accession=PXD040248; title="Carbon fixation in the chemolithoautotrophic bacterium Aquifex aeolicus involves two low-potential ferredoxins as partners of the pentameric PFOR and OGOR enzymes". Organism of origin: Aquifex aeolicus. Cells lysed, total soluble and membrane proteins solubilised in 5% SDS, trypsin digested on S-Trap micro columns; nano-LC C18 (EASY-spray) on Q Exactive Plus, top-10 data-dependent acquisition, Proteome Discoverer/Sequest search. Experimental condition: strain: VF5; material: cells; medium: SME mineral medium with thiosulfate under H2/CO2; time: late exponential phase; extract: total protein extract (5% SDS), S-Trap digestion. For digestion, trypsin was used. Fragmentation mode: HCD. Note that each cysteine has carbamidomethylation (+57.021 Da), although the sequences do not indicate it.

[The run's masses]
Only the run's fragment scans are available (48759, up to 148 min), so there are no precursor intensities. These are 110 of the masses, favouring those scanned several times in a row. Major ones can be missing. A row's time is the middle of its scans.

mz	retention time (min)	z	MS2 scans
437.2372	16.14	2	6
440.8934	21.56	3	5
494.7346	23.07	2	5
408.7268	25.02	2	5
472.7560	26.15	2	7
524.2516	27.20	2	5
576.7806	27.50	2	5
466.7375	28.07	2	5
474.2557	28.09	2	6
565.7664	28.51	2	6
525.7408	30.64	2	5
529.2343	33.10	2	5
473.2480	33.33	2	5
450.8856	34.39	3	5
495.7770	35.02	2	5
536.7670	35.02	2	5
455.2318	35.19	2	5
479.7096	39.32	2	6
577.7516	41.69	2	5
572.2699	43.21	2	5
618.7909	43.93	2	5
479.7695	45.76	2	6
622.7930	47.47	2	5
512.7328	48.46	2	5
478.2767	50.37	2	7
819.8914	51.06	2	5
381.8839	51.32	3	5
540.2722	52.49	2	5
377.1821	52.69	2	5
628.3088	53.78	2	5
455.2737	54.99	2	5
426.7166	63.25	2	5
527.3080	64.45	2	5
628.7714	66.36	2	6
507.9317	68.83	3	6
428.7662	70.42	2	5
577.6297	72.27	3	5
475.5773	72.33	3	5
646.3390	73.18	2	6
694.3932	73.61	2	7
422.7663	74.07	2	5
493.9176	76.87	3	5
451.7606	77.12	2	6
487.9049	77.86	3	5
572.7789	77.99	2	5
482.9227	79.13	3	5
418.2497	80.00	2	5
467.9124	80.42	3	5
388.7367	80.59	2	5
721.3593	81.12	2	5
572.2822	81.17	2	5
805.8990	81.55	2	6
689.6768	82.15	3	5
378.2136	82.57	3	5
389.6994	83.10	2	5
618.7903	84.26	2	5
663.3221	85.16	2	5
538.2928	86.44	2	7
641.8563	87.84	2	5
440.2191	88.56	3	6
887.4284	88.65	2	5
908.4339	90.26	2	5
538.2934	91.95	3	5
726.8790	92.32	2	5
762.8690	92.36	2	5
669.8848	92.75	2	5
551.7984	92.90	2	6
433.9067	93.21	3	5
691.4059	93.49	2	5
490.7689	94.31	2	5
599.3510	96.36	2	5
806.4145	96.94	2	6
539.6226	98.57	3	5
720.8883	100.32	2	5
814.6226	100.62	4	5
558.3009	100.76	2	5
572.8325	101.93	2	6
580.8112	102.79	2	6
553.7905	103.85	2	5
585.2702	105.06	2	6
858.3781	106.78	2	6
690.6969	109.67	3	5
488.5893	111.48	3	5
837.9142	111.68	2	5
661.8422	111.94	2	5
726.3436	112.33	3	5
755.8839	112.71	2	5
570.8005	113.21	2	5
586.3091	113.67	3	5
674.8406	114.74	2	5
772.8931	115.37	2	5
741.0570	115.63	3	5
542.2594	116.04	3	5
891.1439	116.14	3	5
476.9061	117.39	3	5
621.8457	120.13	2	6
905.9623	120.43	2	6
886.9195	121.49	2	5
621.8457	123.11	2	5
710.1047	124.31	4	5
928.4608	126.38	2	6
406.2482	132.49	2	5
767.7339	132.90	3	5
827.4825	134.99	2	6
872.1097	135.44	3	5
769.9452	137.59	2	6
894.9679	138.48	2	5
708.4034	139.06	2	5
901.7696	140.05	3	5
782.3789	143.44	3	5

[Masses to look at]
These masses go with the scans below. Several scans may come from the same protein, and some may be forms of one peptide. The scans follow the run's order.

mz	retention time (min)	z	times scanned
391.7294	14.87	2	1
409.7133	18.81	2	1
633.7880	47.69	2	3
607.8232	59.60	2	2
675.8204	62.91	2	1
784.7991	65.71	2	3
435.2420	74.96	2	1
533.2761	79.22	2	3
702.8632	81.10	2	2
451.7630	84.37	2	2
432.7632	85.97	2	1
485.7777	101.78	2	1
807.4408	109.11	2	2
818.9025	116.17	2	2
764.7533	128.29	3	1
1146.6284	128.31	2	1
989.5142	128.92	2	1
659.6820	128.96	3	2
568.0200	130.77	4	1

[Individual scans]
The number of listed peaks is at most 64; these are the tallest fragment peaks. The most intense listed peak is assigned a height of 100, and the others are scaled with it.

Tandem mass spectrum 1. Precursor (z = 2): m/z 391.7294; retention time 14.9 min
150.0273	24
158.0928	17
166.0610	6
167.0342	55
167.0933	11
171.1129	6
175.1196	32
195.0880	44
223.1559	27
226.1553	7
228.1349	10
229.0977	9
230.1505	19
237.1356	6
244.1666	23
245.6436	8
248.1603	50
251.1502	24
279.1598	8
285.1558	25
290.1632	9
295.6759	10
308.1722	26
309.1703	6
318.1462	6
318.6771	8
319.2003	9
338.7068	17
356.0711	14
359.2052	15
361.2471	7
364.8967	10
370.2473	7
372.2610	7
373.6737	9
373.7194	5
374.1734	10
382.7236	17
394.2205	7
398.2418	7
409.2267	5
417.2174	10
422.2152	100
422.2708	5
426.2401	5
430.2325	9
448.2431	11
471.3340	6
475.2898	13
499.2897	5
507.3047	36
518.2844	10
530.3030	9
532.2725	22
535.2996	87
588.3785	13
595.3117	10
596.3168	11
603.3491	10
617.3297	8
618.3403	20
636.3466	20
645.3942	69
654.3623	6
Peptide: HGINLTK
Probability: 99%
Alternatives: -
Protein: Bifunctional chorismate mutase/prephenate dehydratase (pheA, O67085)
Labelled peaks: 167.0933 = a2; 171.1129 = internal GI; 195.0880 = b2; 228.1349 = internal IN; 230.1505 = y2-H2O; 248.1603 = y2; 285.1558 = internal GIN; 290.1632 = b3-H2O; 308.1722 = b3; 318.6771 = b6(2+); 361.2471 = y3; 382.7236 = p-H2O(2+); 394.2205 = a4; 398.2418 = internal GINL; 422.2152 = b4; 475.2898 = y4; 507.3047 = a5; 535.2996 = b5; 588.3785 = y5; 618.3403 = b6-H2O; 636.3466 = b6; 645.3942 = y6

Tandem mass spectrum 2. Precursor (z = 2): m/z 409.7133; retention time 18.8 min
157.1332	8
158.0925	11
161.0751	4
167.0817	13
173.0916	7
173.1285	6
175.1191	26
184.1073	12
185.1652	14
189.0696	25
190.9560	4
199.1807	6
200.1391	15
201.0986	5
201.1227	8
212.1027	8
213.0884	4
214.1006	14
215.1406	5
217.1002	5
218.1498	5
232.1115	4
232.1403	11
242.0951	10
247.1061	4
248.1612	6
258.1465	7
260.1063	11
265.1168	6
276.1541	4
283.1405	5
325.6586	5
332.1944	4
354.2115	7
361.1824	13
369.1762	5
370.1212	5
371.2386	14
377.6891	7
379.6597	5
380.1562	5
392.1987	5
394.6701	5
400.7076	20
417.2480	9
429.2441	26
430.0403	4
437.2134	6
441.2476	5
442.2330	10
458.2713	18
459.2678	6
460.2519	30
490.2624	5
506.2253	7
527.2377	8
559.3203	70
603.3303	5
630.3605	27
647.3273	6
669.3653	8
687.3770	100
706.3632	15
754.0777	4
Peptide: MGATSPVR
Probability: 99%
Alternatives: -
Protein: Ig-like SoxY domain-containing protein (aq_1810, O67675)
Labelled peaks: 158.0925 = y1-NH3; 161.0751 = a2; 173.0916 = internal AT; 175.1191 = y1; 189.0696 = b2; 232.1115 = a3; 242.0951 = b3-H2O; 260.1063 = b3; 354.2115 = y3-NH3; 371.2386 = y3; 400.7076 = p-H2O(2+); 441.2476 = y4-NH3; 458.2713 = y4; 559.3203 = y5; 630.3605 = y6; 669.3653 = y7-H2O; 687.3770 = y7

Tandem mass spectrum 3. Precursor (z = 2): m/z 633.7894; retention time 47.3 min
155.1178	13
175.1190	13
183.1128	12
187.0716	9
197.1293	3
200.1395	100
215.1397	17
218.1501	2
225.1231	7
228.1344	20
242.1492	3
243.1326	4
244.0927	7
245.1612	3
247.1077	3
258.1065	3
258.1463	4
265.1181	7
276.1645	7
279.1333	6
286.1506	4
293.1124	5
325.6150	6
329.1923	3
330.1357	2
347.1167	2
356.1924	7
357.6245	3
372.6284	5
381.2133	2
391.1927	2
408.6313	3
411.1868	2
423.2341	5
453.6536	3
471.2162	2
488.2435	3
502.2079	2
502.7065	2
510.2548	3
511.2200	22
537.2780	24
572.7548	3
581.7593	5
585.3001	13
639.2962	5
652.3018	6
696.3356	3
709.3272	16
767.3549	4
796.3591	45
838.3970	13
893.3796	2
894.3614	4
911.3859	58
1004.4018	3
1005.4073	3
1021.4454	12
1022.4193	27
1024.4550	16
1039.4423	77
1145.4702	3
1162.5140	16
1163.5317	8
Peptide: NIQDSGDNFTR
Probability: 99%
Alternatives: -
Protein: Bifunctional chorismate mutase/prephenate dehydratase (pheA, O67085)
Labelled peaks: 175.1190 = y1; 200.1395 = a2; 228.1344 = b2; 242.1492 = internal IQ; 244.0927 = internal QD; 276.1645 = y2; 356.1924 = b3; 423.2341 = y3; 471.2162 = b4; 511.2200 = y9-H2O(2+); 537.2780 = y4; 652.3018 = y5; 709.3272 = y6; 796.3591 = y7; 893.3796 = y8-H2O; 894.3614 = y8-NH3; 911.3859 = y8; 1022.4193 = y9-NH3; 1039.4423 = y9
Probable second peptide in the scan: ELGEAQEEAYK (2+, m/z 633.80): 243.1326 = b2; 381.2133 = y3; 510.2548 = y4; 639.2962 = y5; 767.3549 = y6; 838.3970 = y7; 1024.4550 = y9

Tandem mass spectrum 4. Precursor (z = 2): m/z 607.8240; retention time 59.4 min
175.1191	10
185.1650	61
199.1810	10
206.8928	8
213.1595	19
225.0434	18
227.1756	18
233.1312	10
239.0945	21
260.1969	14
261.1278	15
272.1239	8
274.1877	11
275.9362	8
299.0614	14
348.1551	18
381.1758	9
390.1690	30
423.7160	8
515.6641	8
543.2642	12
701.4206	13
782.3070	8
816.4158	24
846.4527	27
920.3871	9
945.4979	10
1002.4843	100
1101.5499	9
Peptide: LVGEGNEEIVR
Probability: 85%
Alternatives: -
Protein: Uncharacterized protein (aq_1843, O67697)
Labelled peaks: 175.1191 = y1; 185.1650 = a2; 213.1595 = b2; 274.1877 = y2; 816.4158 = y7; 1002.4843 = y9; 1101.5499 = y10

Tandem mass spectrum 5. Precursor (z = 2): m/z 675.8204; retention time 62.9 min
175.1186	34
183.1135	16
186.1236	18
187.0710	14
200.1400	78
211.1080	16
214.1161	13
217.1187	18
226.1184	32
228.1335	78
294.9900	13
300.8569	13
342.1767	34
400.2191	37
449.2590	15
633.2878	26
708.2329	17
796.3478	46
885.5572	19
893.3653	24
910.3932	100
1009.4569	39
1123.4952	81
Peptide: NLNVNYEEAER
Probability: 99%
Alternatives: -
Protein: Uncharacterized protein (aq_1843, O67697)
Labelled peaks: 175.1186 = y1; 186.1236 = internal NV-CO; 200.1400 = a2; 211.1080 = b2-NH3; 214.1161 = internal NV; 228.1335 = b2; 342.1767 = b3; 633.2878 = y5; 796.3478 = y6; 893.3653 = y7-NH3; 910.3932 = y7; 1009.4569 = y8; 1123.4952 = y9

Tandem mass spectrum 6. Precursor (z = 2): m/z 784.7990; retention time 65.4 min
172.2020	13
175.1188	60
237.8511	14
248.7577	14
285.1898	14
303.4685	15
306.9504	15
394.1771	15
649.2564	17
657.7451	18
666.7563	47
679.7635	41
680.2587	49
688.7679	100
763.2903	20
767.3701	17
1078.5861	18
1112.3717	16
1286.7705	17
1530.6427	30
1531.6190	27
Peptide: no peptide assigned

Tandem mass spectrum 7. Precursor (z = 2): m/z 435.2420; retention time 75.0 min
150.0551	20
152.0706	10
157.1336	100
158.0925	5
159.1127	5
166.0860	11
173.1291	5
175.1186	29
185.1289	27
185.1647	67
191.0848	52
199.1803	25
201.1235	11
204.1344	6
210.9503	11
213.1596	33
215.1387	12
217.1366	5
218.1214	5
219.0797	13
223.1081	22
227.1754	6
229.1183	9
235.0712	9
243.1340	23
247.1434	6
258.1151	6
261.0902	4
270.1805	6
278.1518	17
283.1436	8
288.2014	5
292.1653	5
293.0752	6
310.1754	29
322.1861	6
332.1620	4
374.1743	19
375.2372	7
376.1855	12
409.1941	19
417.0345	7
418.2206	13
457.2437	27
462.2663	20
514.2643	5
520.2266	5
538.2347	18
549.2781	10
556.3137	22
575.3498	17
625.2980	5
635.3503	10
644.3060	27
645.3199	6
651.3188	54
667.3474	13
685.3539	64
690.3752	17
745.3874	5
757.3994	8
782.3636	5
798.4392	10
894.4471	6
Peptide: ALEVFYK
Probability: 99%
Alternatives: -
Protein: Bifunctional chorismate mutase/prephenate dehydratase (pheA, O67085)
Labelled peaks: 157.1336 = a2; 185.1289 = b2; 292.1653 = y2-H2O; 310.1754 = y2; 376.1855 = internal EVF; 457.2437 = y3; 556.3137 = y4; 667.3474 = y5-H2O; 685.3539 = y5; 798.4392 = y6

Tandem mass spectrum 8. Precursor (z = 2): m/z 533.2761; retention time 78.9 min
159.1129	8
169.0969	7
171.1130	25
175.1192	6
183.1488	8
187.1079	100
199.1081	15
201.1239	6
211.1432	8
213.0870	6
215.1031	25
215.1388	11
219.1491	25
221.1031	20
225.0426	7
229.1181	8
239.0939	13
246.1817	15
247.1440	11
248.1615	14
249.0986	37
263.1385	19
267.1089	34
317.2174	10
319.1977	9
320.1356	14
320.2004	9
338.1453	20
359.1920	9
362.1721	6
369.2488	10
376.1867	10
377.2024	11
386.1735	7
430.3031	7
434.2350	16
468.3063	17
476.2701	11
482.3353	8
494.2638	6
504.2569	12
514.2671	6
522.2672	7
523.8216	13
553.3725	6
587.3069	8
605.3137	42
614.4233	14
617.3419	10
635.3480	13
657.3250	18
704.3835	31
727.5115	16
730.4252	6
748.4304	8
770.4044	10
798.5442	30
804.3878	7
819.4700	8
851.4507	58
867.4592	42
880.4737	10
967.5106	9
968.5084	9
Peptide: DVFVEVETK
Probability: 99%
Alternatives: -
Protein: Bifunctional chorismate mutase/prephenate dehydratase (pheA, O67085)
Labelled peaks: 187.1079 = a2; 215.1031 = b2; 248.1615 = y2; 359.1920 = y3-H2O; 362.1721 = b3; 376.1867 = internal FVE; 377.2024 = y3; 476.2701 = y4; 587.3069 = y5-H2O; 605.3137 = y5; 704.3835 = y6; 851.4507 = y7
Probable second peptide in the scan: EHALALLAVK (2+, m/z 532.83): 246.1817 = y2; 267.1089 = b2; 317.2174 = y3; 338.1453 = b3; 430.3031 = y4; 522.2672 = b5; 614.4233 = y6; 635.3480 = b6; 727.5115 = y7; 748.4304 = b7; 798.5442 = y8; 819.4700 = b8

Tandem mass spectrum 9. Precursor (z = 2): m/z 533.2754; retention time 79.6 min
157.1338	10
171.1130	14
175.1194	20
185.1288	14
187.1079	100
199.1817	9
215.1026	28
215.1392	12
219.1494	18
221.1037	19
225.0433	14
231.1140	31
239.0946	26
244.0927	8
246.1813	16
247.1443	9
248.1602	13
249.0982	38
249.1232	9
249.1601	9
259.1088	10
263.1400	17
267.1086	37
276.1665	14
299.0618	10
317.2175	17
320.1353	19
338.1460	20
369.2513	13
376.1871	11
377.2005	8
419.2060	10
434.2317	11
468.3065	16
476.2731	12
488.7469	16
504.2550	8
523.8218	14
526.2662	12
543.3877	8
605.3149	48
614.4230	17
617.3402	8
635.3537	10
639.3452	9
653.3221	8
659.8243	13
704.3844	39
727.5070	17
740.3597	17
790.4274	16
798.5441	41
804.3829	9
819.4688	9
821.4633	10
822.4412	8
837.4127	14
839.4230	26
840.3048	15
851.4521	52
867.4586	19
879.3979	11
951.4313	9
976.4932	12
The same precursor as scan 8. Recurring here: scan 8's b2, y2, y3, y4, y5, y6 and y7.
Peptide: DVFVEVETK
Probability: 99%
Alternatives: -
Protein: Bifunctional chorismate mutase/prephenate dehydratase (pheA, O67085)
Labelled peaks: 187.1079 = a2; 215.1026 = b2; 248.1602 = y2; 376.1871 = internal FVE; 377.2005 = y3; 476.2731 = y4; 605.3149 = y5; 704.3844 = y6; 851.4521 = y7
Probable second peptide in the scan: EHALALLAVK (2+, m/z 532.83): 246.1813 = y2; 267.1086 = b2; 317.2175 = y3; 338.1460 = b3; 543.3877 = y5; 614.4230 = y6; 635.3537 = b6; 727.5070 = y7; 798.5441 = y8; 819.4688 = b8

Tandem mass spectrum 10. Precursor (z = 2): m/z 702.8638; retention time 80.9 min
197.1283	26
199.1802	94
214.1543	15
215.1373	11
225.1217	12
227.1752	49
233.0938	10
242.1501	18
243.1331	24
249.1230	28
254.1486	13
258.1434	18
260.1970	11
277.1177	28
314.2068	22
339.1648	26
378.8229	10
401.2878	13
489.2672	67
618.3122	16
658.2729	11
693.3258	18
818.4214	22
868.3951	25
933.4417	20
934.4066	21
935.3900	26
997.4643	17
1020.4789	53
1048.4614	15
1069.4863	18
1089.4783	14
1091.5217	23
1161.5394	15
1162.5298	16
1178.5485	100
Peptide: LLSASDSIENVEK
Probability: 99%
Alternatives: -
Protein: Bifunctional chorismate mutase/prephenate dehydratase (pheA, O67085)
Labelled peaks: 199.1802 = a2; 215.1373 = internal IE-CO; 225.1217 = internal IE-H2O; 227.1752 = b2; 243.1331 = internal IE; 258.1434 = y2-H2O; 314.2068 = b3; 489.2672 = y4; 618.3122 = y5; 818.4214 = y7; 933.4417 = y8; 1020.4789 = y9; 1091.5217 = y10; 1161.5394 = y11-NH3; 1178.5485 = y11

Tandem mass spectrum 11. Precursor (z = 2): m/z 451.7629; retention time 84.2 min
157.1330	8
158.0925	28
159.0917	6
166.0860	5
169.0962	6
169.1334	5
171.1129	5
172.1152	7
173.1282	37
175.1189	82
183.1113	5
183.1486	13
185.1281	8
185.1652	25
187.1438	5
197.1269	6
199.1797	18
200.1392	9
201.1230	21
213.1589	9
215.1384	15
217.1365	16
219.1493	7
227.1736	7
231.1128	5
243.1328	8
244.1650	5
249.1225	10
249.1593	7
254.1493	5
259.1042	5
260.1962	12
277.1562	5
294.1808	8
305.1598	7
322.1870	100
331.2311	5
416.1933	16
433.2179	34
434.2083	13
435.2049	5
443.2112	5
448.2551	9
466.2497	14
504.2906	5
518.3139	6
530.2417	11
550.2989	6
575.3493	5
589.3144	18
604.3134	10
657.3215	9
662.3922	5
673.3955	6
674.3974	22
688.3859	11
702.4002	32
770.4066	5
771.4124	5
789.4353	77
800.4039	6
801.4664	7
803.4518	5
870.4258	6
Peptide: ISLEEALK
Probability: 99%
Alternatives: -
Protein: Ig-like SoxY domain-containing protein (aq_1810, O67675)
Labelled peaks: 173.1282 = a2; 183.1113 = b2-H2O; 201.1230 = b2; 260.1962 = y2; 331.2311 = y3; 443.2112 = internal LEEA; 589.3144 = y5; 702.4002 = y6; 771.4124 = y7-H2O; 789.4353 = y7

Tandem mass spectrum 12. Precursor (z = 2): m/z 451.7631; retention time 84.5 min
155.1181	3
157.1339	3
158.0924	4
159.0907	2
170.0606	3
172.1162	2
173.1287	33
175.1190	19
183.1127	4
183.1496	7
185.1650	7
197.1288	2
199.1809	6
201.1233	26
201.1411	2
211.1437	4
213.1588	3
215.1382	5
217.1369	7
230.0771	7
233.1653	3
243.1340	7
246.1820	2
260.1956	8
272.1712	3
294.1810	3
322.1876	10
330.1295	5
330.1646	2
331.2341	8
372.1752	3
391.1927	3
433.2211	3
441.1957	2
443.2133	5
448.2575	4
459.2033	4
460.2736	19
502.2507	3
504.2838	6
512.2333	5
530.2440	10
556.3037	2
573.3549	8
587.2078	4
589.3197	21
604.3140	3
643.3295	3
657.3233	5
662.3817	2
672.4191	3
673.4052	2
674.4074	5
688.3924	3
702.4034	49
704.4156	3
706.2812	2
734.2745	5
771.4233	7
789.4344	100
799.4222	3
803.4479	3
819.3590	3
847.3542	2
The same precursor as scan 11 and at about the same time. Recurring here: that scan's b2, y2, y3, y5, y6 and y7.
Peptide: ISLEEALK
Probability: 99%
Alternatives: -
Protein: Ig-like SoxY domain-containing protein (aq_1810, O67675)
Labelled peaks: 173.1287 = a2; 183.1127 = b2-H2O; 201.1233 = b2; 215.1382 = internal LE-CO; 243.1340 = internal LE; 260.1956 = y2; 330.1295 = internal EEA; 330.1646 = internal SLE; 331.2341 = y3; 372.1752 = internal LEE; 443.2133 = internal LEEA; 460.2736 = y4; 589.3197 = y5; 643.3295 = b6; 702.4034 = y6; 771.4233 = y7-H2O; 789.4344 = y7

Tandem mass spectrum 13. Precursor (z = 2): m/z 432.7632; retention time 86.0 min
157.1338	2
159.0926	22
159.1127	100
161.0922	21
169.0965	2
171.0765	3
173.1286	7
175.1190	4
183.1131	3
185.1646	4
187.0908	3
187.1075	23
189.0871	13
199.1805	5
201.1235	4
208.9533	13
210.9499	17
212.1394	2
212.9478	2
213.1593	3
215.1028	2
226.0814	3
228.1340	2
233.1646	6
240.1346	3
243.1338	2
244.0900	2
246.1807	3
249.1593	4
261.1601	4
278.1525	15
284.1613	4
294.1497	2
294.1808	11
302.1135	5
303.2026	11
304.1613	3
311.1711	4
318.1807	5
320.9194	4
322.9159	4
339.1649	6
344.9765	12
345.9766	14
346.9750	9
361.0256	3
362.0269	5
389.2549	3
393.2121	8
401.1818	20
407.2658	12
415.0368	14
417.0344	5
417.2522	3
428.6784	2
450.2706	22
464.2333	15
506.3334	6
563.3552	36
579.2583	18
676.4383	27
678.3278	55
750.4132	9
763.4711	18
Peptide: TSILFGVK
Probability: 99%
Alternatives: -
Protein: Bifunctional chorismate mutase/prephenate dehydratase (pheA, O67085)
Labelled peaks: 161.0922 = a2; 171.0765 = b2-H2O; 189.0871 = b2; 246.1807 = y2; 284.1613 = b3-H2O; 303.2026 = y3; 318.1807 = internal LFG; 417.2522 = internal LFGV; 450.2706 = y4; 563.3552 = y5; 676.4383 = y6; 763.4711 = y7

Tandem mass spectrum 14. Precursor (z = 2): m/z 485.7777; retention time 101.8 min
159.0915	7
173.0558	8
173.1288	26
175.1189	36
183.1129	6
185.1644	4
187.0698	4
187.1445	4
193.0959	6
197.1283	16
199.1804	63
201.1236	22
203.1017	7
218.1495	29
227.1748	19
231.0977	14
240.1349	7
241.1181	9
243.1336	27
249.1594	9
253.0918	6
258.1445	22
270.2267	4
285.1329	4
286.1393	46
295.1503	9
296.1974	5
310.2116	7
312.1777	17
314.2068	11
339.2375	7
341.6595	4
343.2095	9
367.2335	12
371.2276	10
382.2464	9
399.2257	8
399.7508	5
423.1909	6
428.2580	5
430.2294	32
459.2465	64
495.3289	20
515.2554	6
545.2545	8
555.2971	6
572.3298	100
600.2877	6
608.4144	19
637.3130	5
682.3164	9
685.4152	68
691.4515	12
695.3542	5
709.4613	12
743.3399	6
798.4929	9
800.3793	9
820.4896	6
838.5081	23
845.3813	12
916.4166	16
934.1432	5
Peptide: none found
Part of the spectrum fits: LLSILAYHDPDAK (3+, m/z 485.93): 218.1495 = y2; 227.1748 = b2; 314.2068 = b3; 430.2294 = y4; 545.2545 = y5; 682.3164 = y6; 845.3813 = y7; 916.4166 = y8

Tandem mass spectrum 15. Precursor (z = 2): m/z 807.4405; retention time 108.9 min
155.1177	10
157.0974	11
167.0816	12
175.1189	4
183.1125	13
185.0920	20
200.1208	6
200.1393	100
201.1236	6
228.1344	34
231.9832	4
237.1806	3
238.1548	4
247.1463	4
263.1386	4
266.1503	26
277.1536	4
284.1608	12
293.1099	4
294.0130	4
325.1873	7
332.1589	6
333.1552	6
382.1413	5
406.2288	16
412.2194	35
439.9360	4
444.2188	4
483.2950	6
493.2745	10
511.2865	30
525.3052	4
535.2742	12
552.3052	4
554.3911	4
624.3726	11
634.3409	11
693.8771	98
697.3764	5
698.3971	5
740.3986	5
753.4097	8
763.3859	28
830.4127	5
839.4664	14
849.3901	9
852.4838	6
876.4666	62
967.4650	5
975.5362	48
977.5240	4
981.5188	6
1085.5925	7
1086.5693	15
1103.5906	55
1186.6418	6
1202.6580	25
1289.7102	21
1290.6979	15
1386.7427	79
Peptide: NLPSVQVIEVESTAK
Probability: 99%
Alternatives: -
Protein: Bifunctional chorismate mutase/prephenate dehydratase (pheA, O67085)
Labelled peaks: 157.0974 = internal PS-CO; 167.0816 = internal PS-H2O; 185.0920 = internal PS; 200.1393 = a2; 201.1236 = y2-NH3; 228.1344 = b2; 266.1503 = internal PSV-H2O; 284.1608 = internal PSV; 325.1873 = b3; 406.2288 = y4; 412.2194 = b4; 483.2950 = a5; 493.2745 = b5-H2O; 511.2865 = b5; 535.2742 = y5; 552.3052 = y10(2+); 624.3726 = internal PSVQVI; 634.3409 = y6; 693.8771 = y13(2+); 763.3859 = y7; 876.4666 = y8; 975.5362 = y9; 1085.5925 = y10-H2O; 1086.5693 = y10-NH3; 1103.5906 = y10; 1202.6580 = y11; 1289.7102 = y12; 1386.7427 = y13

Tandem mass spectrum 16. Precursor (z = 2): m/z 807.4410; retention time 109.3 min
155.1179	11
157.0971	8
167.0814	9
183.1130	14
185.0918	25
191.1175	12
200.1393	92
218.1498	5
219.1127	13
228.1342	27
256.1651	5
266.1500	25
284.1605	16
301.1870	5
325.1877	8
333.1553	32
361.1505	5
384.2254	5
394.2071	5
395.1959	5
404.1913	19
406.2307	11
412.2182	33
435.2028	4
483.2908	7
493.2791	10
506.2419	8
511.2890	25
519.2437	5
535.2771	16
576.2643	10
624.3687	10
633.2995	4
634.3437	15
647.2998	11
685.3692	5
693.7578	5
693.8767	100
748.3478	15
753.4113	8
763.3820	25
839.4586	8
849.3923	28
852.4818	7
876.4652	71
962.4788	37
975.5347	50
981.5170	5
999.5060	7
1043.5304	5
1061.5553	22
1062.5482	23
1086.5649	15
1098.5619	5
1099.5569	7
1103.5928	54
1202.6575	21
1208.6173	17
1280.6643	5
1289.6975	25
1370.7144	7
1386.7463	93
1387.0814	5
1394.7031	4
Same precursor as scan 15 and at about the same time. The peaks in common include that scan's y7, y8, y9, y10, y11, y12, y13 and y13(2+).
Peptide: NLPSVQVIEVESTAK
Probability: 99%
Alternatives: -
Protein: Bifunctional chorismate mutase/prephenate dehydratase (pheA, O67085)
Labelled peaks: 157.0971 = internal PS-CO; 167.0814 = internal PS-H2O; 185.0918 = internal PS; 200.1393 = a2; 218.1498 = y2; 228.1342 = b2; 266.1500 = internal PSV-H2O; 284.1605 = internal PSV; 301.1870 = y3-H2O; 325.1877 = b3; 384.2254 = a4; 394.2071 = b4-H2O; 395.1959 = b4-NH3; 406.2307 = y4; 412.2182 = b4; 483.2908 = a5; 493.2791 = b5-H2O; 511.2890 = b5; 535.2771 = y5; 624.3687 = internal PSVQVI; 634.3437 = y6; 685.3692 = y13-NH3(2+); 693.8767 = y13(2+); 763.3820 = y7; 876.4652 = y8; 975.5347 = y9; 1086.5649 = y10-NH3; 1103.5928 = y10; 1202.6575 = y11; 1289.6975 = y12; 1386.7463 = y13
Probable second peptide in the scan: AFNAFVITTAGNEEK (2+, m/z 806.40): 219.1127 = b2; 333.1553 = b3; 404.1913 = b4; 519.2437 = y4; 576.2643 = y5; 647.2998 = y6; 748.3478 = y7; 849.3923 = y8; 962.4788 = y9; 1208.6173 = y11

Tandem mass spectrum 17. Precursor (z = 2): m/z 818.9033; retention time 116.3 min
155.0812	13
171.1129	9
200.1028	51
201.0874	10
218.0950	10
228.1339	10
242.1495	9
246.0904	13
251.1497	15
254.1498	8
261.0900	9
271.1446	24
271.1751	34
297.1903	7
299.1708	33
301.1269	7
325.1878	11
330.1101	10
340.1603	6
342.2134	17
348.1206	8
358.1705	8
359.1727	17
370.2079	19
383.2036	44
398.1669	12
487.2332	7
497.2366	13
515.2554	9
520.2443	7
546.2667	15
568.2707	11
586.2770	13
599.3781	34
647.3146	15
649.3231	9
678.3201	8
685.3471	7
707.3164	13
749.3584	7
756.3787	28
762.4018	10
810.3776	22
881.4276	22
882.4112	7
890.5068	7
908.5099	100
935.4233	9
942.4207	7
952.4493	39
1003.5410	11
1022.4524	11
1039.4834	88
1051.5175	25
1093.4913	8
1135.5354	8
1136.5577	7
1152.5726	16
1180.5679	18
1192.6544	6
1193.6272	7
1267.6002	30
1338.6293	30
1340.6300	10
Peptide: AGAVASEVAAYTYHLN
Probability: 99%
Alternatives: -
Protein: Bifunctional chorismate mutase/prephenate dehydratase (pheA, O67085)
Labelled peaks: 200.1028 = b3; 228.1339 = y2-H2O; 242.1495 = internal AVA; 271.1751 = a4; 299.1708 = b4; 342.2134 = a5; 370.2079 = b5; 383.2036 = y3; 546.2667 = y4; 568.2707 = b7-H2O; 586.2770 = b7; 647.3146 = y5; 685.3471 = b8; 810.3776 = y6; 935.4233 = y8-NH3; 952.4493 = y8; 1051.5175 = y9; 1180.5679 = y10; 1267.6002 = y11; 1338.6293 = y12

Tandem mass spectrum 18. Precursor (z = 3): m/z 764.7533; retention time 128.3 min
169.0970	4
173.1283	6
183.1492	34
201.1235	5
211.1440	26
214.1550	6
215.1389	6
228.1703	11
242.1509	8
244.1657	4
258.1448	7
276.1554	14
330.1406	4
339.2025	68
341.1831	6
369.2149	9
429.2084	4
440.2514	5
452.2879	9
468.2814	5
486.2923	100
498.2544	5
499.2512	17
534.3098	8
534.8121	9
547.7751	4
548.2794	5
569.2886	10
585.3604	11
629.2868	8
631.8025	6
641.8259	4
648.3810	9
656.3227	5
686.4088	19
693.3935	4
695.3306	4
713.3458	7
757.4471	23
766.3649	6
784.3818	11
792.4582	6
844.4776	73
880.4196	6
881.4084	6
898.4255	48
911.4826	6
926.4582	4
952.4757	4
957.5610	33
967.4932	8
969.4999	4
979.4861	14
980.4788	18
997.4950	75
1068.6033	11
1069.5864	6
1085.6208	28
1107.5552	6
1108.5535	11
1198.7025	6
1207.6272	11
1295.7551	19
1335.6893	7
Peptide: APSIAESGANVPIQISATVPIEK
Probability: 98%
Alternatives: -
Protein: Ig-like SoxY domain-containing protein (aq_1810, O67675)
Labelled peaks: 169.0970 = b2; 173.1283 = internal SI-CO; 183.1492 = internal PI-CO; 201.1235 = internal SI; 211.1440 = internal PI; 214.1550 = internal IQ-CO; 242.1509 = internal IQ; 258.1448 = y2-H2O; 276.1554 = y2; 330.1406 = internal SGAN; 339.2025 = internal PIQ; 369.2149 = b4; 440.2514 = b5; 452.2879 = internal PIQI; 468.2814 = y4-H2O; 486.2923 = y4; 498.2544 = internal PSIAE; 534.3098 = y10-H2O(2+); 534.8121 = y10-H2O(2+) M+1; 569.2886 = b6; 585.3604 = y5; 648.3810 = y12(2+); 656.3227 = b7; 686.4088 = y6; 695.3306 = b8-H2O; 713.3458 = b8; 757.4471 = y7; 766.3649 = b9-H2O; 784.3818 = b9; 844.4776 = y8; 880.4196 = b10-H2O; 898.4255 = b10; 957.5610 = y9; 969.4999 = a11; 979.4861 = b11-H2O; 997.4950 = b11; 1085.6208 = y10; 1198.7025 = y11; 1207.6272 = b13; 1295.7551 = y12; 1335.6893 = b14

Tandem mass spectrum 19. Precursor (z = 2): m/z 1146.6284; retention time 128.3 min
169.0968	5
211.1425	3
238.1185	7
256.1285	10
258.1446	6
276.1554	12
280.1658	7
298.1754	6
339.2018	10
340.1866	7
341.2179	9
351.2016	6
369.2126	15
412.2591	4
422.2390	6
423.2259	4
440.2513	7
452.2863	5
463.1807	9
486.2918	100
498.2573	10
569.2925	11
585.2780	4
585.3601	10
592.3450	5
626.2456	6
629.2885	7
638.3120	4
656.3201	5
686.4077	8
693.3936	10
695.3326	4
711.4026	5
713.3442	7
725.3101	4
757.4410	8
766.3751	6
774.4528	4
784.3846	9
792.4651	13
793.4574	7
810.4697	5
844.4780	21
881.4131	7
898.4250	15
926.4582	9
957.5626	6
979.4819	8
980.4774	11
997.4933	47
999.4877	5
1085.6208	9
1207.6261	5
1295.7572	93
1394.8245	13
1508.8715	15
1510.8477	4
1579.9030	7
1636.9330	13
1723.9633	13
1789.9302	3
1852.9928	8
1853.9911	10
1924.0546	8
Same neutral mass as scan 18, in a different charge state and at about the same time. Shared peaks include that scan's y4, y5, y6, y7, y8, y9, y10 and y12.
Peptide: APSIAESGANVPIQISATVPIEK
Probability: 99%
Alternatives: -
Protein: Ig-like SoxY domain-containing protein (aq_1810, O67675)
Labelled peaks: 169.0968 = b2; 211.1425 = internal PI; 238.1185 = b3-H2O; 256.1285 = b3; 258.1446 = y2-H2O; 276.1554 = y2; 280.1658 = internal PSI-H2O; 298.1754 = internal PSI; 339.2018 = internal PIQ; 340.1866 = internal PIE; 341.2179 = a4; 351.2016 = b4-H2O; 369.2126 = b4; 422.2390 = b5-H2O; 440.2513 = b5; 452.2863 = internal PIQI; 486.2918 = y4; 498.2573 = internal PSIAE; 569.2925 = b6; 585.3601 = y5; 638.3120 = b7-H2O; 656.3201 = b7; 686.4077 = y6; 695.3326 = b8-H2O; 713.3442 = b8; 757.4410 = y7; 766.3751 = b9-H2O; 784.3846 = b9; 844.4780 = y8; 898.4250 = b10; 957.5626 = y9; 979.4819 = b11-H2O; 980.4774 = b11-NH3; 997.4933 = b11; 1085.6208 = y10; 1207.6261 = b13; 1295.7572 = y12; 1394.8245 = y13; 1508.8715 = y14; 1579.9030 = y15; 1636.9330 = y16; 1723.9633 = y17; 1789.9302 = b19-NH3; 1852.9928 = y18; 1853.9911 = y18 M+1; 1924.0546 = y19

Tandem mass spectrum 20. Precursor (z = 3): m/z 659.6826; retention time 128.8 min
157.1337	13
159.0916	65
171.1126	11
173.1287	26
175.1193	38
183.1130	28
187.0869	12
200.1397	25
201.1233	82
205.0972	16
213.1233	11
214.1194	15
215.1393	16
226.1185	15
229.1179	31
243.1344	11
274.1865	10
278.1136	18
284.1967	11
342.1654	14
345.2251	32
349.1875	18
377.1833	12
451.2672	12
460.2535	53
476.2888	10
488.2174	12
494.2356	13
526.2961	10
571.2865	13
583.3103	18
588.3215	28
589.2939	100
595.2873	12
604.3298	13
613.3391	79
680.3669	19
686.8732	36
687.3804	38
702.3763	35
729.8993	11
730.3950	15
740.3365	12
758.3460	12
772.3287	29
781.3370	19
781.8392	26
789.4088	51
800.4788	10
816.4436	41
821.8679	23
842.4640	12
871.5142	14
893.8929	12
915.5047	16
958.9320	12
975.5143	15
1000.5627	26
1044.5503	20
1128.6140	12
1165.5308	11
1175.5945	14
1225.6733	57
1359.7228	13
Peptide: EVYGGVFPQEALVHIYR
Probability: 90%
Alternatives: -
Protein: Bifunctional chorismate mutase/prephenate dehydratase (pheA, O67085)
Labelled peaks: 175.1193 = y1; 201.1233 = a2; 214.1194 = internal GGV; 229.1179 = b2; 278.1136 = internal YGG; 284.1967 = internal ALV; 377.1833 = internal VYGG; 451.2672 = y3; 488.2174 = b5-H2O; 588.3215 = y4; 604.3298 = y10-H2O(2+); 613.3391 = y10(2+); 686.8732 = y11(2+); 687.3804 = y11(2+) M+1; 800.4788 = y6; 871.5142 = y7; 1000.5627 = y8; 1128.6140 = y9; 1225.6733 = y10
Probable second peptide in the scan: NIEHTYPYFHDGSVWSLEDAVR (4+, m/z 659.56): 274.1865 = y2; 345.2251 = y3; 460.2535 = y4; 494.2356 = b4; 589.2939 = y5; 595.2873 = b5; 702.3763 = y6; 758.3460 = b6; 789.4088 = y7; 1165.5308 = b9

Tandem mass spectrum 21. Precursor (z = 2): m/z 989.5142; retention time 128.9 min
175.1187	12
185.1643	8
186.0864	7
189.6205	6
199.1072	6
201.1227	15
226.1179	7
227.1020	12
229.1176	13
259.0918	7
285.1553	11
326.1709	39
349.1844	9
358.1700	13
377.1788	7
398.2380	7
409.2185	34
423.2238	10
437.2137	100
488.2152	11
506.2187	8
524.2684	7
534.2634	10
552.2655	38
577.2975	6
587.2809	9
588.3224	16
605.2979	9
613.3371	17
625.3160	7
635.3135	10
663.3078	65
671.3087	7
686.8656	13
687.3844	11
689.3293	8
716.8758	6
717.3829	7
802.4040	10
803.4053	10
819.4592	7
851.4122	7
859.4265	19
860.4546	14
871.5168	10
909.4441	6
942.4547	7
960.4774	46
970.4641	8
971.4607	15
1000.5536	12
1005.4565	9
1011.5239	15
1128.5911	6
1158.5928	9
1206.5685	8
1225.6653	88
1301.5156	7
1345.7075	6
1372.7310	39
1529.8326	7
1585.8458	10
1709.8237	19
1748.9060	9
Peptide: EVYGGVFPQEALVHIYR with an M+1 precursor
Probability: 99%
Alternatives: -
Protein: Bifunctional chorismate mutase/prephenate dehydratase (pheA, O67085)
Labelled peaks: 175.1187 = y1; 201.1227 = a2; 229.1176 = b2; 377.1788 = internal VYGG; 488.2152 = b5-H2O; 506.2187 = b5; 577.2975 = a6; 587.2809 = b6-H2O; 588.3224 = y4; 605.2979 = b6; 613.3371 = y10(2+); 686.8656 = y11(2+); 687.3844 = y5; 871.5168 = y7; 1000.5536 = y8; 1225.6653 = y10; 1372.7310 = y11; 1585.8458 = y14; 1748.9060 = y15

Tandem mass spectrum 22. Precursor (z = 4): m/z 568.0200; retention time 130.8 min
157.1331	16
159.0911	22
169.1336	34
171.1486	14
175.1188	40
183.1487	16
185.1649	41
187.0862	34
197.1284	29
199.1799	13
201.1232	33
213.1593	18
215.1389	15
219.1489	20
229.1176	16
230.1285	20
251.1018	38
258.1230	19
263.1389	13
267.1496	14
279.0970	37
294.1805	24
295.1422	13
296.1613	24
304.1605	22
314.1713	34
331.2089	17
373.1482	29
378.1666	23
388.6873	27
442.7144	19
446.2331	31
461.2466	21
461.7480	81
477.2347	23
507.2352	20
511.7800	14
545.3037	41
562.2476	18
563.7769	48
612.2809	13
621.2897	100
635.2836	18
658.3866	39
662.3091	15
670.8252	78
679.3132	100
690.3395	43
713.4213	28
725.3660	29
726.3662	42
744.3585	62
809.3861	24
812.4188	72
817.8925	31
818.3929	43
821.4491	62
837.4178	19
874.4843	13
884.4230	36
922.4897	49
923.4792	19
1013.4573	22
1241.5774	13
Peptide: AWDYVFFVDLEGHKEEER
Probability: 99%
Alternatives: -
Protein: Bifunctional chorismate mutase/prephenate dehydratase (pheA, O67085)
Labelled peaks: 159.0911 = W immonium; 175.1188 = y1; 230.1285 = a2; 258.1230 = b2; 304.1605 = y2; 373.1482 = b3; 378.1666 = internal DYV; 442.7144 = y7(2+); 507.2352 = y8(2+); 562.2476 = y4; 563.7769 = y9(2+); 612.2809 = y10-H2O(2+); 621.2897 = y10(2+); 635.2836 = b5; 662.3091 = y11-NH3(2+); 670.8252 = y11(2+); 690.3395 = y5; 744.3585 = y12(2+); 809.3861 = y6-H2O; 817.8925 = y13(2+); 818.3929 = y13(2+) M+1; 884.4230 = y7; 1013.4573 = y8; 1241.5774 = y10

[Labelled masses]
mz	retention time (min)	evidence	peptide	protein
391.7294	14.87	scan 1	HGINLTK	pheA
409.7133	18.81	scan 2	MGATSPVR	Ig-like SoxY domain-containing protein (O67675)
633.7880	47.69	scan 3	NIQDSGDNFTR	pheA
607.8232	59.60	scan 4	LVGEGNEEIVR	Uncharacterized protein (O67697)
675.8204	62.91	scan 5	NLNVNYEEAER	Uncharacterized protein (O67697)
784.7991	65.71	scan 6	unknown	-
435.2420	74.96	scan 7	ALEVFYK	pheA
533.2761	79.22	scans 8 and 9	DVFVEVETK	pheA
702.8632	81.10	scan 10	LLSASDSIENVEK	pheA
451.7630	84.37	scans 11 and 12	ISLEEALK	Ig-like SoxY domain-containing protein (O67675)
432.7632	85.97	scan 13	TSILFGVK	pheA
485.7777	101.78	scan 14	unknown	-
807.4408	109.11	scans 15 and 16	NLPSVQVIEVESTAK	pheA
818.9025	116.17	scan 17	AGAVASEVAAYTYHLN	pheA
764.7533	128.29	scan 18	APSIAESGANVPIQISATVPIEK	Ig-like SoxY domain-containing protein (O67675)
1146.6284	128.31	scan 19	APSIAESGANVPIQISATVPIEK	Ig-like SoxY domain-containing protein (O67675)
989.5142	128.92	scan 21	EVYGGVFPQEALVHIYR with an M+1 precursor	pheA
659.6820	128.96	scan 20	EVYGGVFPQEALVHIYR	pheA
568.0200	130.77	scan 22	AWDYVFFVDLEGHKEEER	pheA

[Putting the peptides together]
- Scans 1, 3, 7, 8, 9, 10, 13, 15, 16, 17, 20, 21 and 22: 10 peptides of Bifunctional chorismate mutase/prephenate dehydratase (pheA, O67085). These scans cover residues 62-78, 125-133, 176-188, 206-220, 231-246, 251-261, 278-285, 294-307 and 317-334 of its 362 residues.
- Scans 2, 11, 12, 18 and 19: 3 peptides of Ig-like SoxY domain-containing protein (aq_1810, O67675). These scans cover residues 36-43, 63-85 and 121-128 of its 153 residues.
- Scans 4 and 5: 2 peptides of Uncharacterized protein (aq_1843, O67697). These scans cover residues 117-127 and 312-322 of its 344 residues.